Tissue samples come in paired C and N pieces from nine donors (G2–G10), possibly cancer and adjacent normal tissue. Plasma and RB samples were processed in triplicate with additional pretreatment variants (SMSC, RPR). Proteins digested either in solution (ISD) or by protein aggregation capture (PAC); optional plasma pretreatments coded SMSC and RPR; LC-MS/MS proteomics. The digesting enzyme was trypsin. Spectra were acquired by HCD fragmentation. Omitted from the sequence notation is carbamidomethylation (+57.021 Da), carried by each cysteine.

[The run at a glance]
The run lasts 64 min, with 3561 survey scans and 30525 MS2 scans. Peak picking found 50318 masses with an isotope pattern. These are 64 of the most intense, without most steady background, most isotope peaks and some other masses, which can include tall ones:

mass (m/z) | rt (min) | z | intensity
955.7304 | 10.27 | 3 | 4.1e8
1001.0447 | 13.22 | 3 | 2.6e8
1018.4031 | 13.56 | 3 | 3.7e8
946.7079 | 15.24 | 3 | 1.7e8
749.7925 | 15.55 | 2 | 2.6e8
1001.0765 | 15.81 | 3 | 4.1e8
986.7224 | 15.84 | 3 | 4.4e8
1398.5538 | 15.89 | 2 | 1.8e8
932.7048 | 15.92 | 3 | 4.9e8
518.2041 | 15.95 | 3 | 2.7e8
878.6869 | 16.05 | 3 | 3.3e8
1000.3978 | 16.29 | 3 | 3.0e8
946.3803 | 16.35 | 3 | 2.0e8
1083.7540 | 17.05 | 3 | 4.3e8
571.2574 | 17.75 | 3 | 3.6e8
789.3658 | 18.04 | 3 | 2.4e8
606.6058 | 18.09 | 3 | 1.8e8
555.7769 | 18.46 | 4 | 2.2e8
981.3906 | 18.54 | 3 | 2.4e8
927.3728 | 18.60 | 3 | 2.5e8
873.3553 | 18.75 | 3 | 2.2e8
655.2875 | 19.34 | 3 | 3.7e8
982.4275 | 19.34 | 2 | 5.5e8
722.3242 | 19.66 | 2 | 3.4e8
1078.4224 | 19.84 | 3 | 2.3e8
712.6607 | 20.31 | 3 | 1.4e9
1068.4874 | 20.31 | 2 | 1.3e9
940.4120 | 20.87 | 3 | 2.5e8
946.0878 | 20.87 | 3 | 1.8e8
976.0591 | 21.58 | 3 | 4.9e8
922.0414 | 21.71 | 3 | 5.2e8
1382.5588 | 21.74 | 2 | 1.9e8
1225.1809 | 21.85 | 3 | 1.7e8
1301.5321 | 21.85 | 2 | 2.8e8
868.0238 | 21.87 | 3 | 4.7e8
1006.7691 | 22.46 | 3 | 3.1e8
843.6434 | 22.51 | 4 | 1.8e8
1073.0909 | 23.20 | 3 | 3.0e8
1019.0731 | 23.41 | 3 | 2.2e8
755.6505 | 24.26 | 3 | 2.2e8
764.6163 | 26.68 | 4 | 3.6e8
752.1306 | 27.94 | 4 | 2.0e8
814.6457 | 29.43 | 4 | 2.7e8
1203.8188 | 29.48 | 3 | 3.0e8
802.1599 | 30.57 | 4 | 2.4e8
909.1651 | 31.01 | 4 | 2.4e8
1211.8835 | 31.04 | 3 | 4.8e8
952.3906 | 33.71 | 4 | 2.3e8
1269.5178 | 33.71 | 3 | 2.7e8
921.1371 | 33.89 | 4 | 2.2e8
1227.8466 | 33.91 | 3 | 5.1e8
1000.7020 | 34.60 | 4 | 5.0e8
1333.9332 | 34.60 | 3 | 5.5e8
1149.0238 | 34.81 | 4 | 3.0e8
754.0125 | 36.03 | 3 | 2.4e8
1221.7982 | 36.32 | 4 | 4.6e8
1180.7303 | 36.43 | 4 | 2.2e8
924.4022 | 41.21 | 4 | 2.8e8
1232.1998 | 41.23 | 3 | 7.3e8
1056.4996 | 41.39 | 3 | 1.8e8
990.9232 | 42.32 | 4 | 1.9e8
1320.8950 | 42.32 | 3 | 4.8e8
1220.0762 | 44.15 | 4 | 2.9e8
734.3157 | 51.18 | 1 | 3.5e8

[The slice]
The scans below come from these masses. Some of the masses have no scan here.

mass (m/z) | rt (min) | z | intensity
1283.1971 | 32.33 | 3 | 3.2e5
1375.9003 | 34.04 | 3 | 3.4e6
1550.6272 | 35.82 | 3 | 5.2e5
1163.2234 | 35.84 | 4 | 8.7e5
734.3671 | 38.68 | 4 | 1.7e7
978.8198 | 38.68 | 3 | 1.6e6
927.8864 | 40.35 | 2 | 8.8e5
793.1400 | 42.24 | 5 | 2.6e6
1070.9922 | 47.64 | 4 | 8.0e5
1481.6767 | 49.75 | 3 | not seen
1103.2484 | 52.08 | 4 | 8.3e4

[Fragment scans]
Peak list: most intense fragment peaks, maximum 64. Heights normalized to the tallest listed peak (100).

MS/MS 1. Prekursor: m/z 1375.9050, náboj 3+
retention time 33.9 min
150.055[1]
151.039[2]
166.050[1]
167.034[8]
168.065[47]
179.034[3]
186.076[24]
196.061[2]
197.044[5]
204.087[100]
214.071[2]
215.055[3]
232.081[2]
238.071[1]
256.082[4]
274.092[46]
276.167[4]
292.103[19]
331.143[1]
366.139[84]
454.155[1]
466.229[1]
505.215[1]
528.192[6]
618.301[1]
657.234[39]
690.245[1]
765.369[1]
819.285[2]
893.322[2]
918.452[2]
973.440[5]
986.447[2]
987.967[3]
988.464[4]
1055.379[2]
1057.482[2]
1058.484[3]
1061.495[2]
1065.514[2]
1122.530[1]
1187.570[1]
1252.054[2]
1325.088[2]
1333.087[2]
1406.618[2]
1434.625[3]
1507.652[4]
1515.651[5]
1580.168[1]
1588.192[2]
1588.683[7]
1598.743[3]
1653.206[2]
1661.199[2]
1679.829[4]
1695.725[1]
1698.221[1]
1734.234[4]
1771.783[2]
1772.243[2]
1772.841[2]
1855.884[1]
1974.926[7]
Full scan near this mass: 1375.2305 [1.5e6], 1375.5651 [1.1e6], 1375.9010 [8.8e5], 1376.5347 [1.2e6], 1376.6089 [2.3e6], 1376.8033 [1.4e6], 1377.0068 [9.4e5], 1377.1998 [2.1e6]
Fragment annotation: none
First choice: no confident match

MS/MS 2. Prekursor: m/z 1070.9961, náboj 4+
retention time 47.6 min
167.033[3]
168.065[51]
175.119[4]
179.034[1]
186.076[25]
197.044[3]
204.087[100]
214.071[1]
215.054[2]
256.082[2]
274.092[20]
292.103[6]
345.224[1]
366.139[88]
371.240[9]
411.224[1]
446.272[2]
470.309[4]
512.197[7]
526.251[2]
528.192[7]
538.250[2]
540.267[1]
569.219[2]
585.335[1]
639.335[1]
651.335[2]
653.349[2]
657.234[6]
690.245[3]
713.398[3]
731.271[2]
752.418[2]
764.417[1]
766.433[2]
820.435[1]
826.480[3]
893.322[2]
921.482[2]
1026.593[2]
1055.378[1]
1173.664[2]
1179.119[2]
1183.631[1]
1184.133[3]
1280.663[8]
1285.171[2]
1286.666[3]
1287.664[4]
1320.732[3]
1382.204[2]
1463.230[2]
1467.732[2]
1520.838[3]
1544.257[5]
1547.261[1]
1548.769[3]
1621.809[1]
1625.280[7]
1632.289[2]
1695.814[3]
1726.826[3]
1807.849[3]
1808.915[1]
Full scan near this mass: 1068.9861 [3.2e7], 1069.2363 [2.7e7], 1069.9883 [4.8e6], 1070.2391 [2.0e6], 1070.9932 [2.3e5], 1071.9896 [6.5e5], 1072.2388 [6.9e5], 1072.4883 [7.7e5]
Fragment annotation: y1 +R 175.119 | y3 +PV 371.240 | y4 +V 470.309 | y5 +D 585.335 | y6 +Q 713.398 | y7 +L 826.480 | y9 +TV 1026.593 | y10 +F 1173.664 | y11 +F 1320.732 | y13 +SL 1520.838 | y13-NH3++ 752.418 | HexNAc-2H2O oxonium 168.065 | HexNAc-H2O oxonium 186.076 | HexNAc oxonium 204.087 | HexHexNAc oxonium 366.139 | HexHexNAcFuc oxonium 512.197 | Hex2HexNAc oxonium 528.192 | Y1++ 1183.631 | Y2++ 1285.171 | DVPV internal 411.224 | Y1++ isotope 1184.133
First choice: VSNQTLSLFFTVLQDVPVR carrying about 2118 Da of N-glycan of unsettled composition (very likely, 90%)

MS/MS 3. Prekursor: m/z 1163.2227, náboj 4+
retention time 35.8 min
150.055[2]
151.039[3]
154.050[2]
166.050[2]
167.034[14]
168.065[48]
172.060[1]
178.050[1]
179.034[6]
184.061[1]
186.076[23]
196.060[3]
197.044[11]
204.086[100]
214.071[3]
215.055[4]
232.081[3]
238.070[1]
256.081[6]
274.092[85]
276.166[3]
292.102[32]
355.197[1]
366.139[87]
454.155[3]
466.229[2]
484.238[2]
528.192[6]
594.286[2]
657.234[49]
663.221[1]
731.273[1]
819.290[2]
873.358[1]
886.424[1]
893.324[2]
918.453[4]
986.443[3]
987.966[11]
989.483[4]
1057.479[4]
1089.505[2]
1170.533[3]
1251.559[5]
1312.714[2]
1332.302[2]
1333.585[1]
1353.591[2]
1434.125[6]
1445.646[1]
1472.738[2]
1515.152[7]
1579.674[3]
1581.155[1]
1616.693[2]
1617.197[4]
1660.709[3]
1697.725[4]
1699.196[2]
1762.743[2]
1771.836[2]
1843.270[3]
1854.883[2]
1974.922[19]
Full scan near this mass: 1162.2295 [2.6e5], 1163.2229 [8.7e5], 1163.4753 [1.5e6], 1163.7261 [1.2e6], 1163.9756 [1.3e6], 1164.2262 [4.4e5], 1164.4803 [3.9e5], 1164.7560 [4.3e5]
Fragment annotation: y2 +TR 276.166 | b5 663.221 | b7 +PL 873.358 | b8 +L 986.443 | b9 +A 1057.479 | HexNAc-2H2O oxonium 168.065 | HexNAc-H2O oxonium 186.076 | HexNAc oxonium 204.086 | NeuAc-H2O oxonium 274.092 | NeuAc oxonium 292.102 | HexHexNAc oxonium 366.139 | Hex2HexNAc oxonium 528.192 | HexHexNAcNeuAc oxonium 657.234 | Y0++ 886.424 | Y1++ 987.966 | Y2++ 1089.505 | Y3++ 1170.533 | Y4++ 1251.559 | Y0 1771.836 | Y1 1974.922
First choice: VCQDCPLLAPLNDTR, glycosylated (about 2878 Da of glycan, composition uncertain) (very likely, 90%)

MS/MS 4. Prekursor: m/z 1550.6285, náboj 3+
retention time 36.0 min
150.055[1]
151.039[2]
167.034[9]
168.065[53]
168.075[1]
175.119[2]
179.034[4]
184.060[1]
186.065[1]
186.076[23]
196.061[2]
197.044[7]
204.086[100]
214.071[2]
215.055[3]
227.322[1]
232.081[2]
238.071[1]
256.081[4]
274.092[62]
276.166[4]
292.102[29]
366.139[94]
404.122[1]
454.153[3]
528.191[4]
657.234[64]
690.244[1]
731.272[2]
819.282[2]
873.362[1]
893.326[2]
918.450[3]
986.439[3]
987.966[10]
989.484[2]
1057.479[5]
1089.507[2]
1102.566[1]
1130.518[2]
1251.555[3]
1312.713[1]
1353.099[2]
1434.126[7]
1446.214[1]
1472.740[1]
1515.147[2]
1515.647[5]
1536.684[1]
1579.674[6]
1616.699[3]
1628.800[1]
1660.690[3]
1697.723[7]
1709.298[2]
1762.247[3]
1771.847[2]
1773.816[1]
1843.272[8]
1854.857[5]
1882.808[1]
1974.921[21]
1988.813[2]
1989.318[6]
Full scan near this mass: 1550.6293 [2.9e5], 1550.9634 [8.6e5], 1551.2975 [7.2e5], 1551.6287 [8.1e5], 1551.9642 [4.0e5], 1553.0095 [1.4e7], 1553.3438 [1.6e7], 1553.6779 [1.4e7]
Fragment annotation: y1 +R 175.119 | y2 +T 276.166 | b7 873.362 | b8 +L 986.439 | b9 +A 1057.479 | HexNAc-2H2O oxonium 168.065 | HexNAc-H2O oxonium 186.076 | HexNAc oxonium 204.086 | NeuAc-H2O oxonium 274.092 | NeuAc oxonium 292.102 | HexHexNAc oxonium 366.139 | Hex2HexNAc oxonium 528.191 | HexHexNAcNeuAc oxonium 657.234 | Y1++ 987.966 | Y2++ 1089.507 | Y4++ 1251.555 | Y0 1771.847 | Y1 1974.921 | CQD internal 404.122
First choice: VCQDCPLLAPLNDTR plus an N-glycan near 2878 Da; its composition is open (very likely, 90%)

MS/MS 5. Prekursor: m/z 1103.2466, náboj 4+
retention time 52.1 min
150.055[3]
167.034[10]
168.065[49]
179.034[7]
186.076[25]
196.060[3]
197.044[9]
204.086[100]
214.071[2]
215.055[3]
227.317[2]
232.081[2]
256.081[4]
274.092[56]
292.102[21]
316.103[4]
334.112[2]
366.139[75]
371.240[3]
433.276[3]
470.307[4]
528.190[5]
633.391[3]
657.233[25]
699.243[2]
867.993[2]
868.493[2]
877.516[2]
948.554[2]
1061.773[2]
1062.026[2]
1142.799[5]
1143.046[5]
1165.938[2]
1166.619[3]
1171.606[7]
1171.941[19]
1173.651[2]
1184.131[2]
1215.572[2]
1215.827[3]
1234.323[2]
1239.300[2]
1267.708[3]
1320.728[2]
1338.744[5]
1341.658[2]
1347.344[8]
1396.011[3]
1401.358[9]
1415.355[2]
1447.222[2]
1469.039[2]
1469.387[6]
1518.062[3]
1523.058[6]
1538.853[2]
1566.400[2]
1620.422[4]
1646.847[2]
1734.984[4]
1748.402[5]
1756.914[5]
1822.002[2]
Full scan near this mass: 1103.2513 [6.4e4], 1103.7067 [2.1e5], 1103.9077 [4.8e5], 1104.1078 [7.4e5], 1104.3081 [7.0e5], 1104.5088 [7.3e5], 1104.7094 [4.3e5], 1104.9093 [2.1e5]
Fragment annotation: none
First choice: unknown

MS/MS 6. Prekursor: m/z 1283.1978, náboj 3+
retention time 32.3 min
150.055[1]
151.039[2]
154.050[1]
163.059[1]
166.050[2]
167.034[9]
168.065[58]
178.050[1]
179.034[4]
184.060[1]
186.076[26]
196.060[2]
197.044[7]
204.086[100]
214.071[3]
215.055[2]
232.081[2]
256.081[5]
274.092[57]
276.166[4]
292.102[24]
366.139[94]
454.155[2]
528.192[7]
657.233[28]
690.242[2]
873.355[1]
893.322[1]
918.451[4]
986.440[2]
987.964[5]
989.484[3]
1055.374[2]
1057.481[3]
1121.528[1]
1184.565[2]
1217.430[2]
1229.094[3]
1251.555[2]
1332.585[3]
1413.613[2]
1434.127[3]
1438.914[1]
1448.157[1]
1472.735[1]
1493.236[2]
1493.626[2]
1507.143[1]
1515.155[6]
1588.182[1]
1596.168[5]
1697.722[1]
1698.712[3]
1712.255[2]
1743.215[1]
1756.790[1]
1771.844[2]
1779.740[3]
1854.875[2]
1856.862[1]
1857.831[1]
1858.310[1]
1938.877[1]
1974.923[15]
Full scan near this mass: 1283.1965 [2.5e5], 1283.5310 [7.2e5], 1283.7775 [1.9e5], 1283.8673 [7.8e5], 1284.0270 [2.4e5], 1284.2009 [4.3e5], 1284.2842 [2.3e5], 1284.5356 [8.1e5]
Fragment annotation: y2 +TR 276.166 | b7 873.355 | b8 +L 986.440 | b9 +A 1057.481 | HexNAc-2H2O oxonium 168.065 | HexNAc-H2O oxonium 186.076 | HexNAc oxonium 204.086 | NeuAc-H2O oxonium 274.092 | NeuAc oxonium 292.102 | HexHexNAc oxonium 366.139 | Hex2HexNAc oxonium 528.192 | HexHexNAcNeuAc oxonium 657.233 | Y1++ 987.964 | Y4++ 1251.555 | Y5++ 1332.585 | Y0 1771.844 | Y1 1974.923
First choice: VCQDCPLLAPLN[Glycan:HexNAc4Hex6NeuAc1]DTR (very likely, 90%)

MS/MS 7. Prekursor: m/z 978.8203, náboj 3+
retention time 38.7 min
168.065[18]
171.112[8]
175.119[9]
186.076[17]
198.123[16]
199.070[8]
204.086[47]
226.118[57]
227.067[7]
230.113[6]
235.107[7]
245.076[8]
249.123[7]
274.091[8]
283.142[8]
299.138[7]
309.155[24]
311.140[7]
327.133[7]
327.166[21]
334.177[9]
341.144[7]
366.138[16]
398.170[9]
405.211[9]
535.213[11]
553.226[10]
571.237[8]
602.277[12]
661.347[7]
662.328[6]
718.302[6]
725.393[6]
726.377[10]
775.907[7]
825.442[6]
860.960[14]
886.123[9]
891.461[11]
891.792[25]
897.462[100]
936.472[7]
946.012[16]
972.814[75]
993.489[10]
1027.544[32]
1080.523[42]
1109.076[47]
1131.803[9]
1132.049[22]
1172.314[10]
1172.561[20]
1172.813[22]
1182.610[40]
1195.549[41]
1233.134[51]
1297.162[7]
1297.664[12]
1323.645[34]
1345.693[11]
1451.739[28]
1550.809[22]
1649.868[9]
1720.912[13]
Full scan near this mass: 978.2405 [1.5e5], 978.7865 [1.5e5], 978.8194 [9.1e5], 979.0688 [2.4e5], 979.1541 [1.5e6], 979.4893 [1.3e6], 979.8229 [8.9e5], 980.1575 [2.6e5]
Fragment annotation: y1 +R 175.119 | y5 661.347 | y7 +FQ 936.472 | y8 +G 993.489 | y9 +S 1080.523 | y10 +D 1195.549 | y11 +K 1323.645 | y11++ 662.328 | y12 +K 1451.739 | y12++ 726.377 | y13 +V 1550.809 | y13++ 775.907 | y14 +V 1649.868 | y14++ 825.442 | y15 +A 1720.912 | y15++ 860.960 | y17++ +AV 946.012 | y18++ +Y 1027.544 | y19++ +Y 1109.076 | y20++ +F 1182.610 | y21++ +T 1233.134 | y22++ +Q 1297.162 | y23++ +P 1345.693 | y23+++ 897.462 | b2 +ED 245.076 | b5 +PQT 571.237 | b6 +F 718.302 | b2-H2O 227.067 | b5-H2O 553.226 | prec-H2O+++ 972.814 | AV internal 171.112 | PQ-CO internal 198.123 | PQ internal 226.118 | QT internal 230.113 | YA internal 235.107 | TF internal 249.123 | FY-CO internal 283.142 | YY-CO internal 299.138 | PQT-H2O internal 309.155 | FY internal 311.140 | YY internal 327.133 | PQT internal 327.166 | YAV internal 334.177 | DPQ internal 341.144 | YYA internal 398.170 | YAVA internal 405.211 | y22++ isotope 1297.664
First choice: EDPQTFYYAVAVVKKDSGFQMNQLR (near certain, 99%)

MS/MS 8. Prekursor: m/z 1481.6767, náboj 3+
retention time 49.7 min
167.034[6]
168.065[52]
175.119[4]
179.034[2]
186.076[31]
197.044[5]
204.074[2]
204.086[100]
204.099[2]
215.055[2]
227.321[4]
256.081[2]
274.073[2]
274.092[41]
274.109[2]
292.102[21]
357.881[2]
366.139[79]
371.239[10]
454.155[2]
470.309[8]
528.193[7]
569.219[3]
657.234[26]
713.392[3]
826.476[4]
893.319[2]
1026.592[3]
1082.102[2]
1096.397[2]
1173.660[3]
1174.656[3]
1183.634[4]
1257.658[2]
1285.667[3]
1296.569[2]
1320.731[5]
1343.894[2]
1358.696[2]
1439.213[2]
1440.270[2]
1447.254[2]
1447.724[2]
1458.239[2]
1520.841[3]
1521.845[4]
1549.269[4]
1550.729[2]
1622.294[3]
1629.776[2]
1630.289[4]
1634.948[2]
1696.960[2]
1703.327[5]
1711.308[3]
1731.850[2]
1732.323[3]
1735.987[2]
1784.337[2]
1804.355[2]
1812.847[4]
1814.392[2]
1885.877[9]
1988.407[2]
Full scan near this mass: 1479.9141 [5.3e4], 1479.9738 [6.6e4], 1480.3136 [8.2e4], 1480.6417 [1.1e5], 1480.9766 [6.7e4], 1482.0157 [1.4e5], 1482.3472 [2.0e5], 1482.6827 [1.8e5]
Fragment annotation: none
First choice: unassigned

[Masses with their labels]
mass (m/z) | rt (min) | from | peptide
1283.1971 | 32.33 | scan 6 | VCQDCPLLAPLN[Glycan:HexNAc4Hex6NeuAc1]DTR
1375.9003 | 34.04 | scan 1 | not assigned
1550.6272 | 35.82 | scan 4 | VCQDCPLLAPLNDTR, glycosylated (about 2878 Da of glycan, composition uncertain)
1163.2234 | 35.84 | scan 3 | VCQDCPLLAPLNDTR with an N-glycan of about 2878 Da, composition not settled
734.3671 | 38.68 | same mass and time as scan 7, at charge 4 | EDPQTFYYAVAVVKKDSGFQMNQLR
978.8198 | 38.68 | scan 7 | EDPQTFYYAVAVVKKDSGFQMNQLR
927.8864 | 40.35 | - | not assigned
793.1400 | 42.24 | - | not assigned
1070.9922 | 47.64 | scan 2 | VSNQTLSLFFTVLQDVPVR carrying about 2118 Da of N-glycan of unsettled composition
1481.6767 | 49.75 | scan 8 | not assigned
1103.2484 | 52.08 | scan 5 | not assigned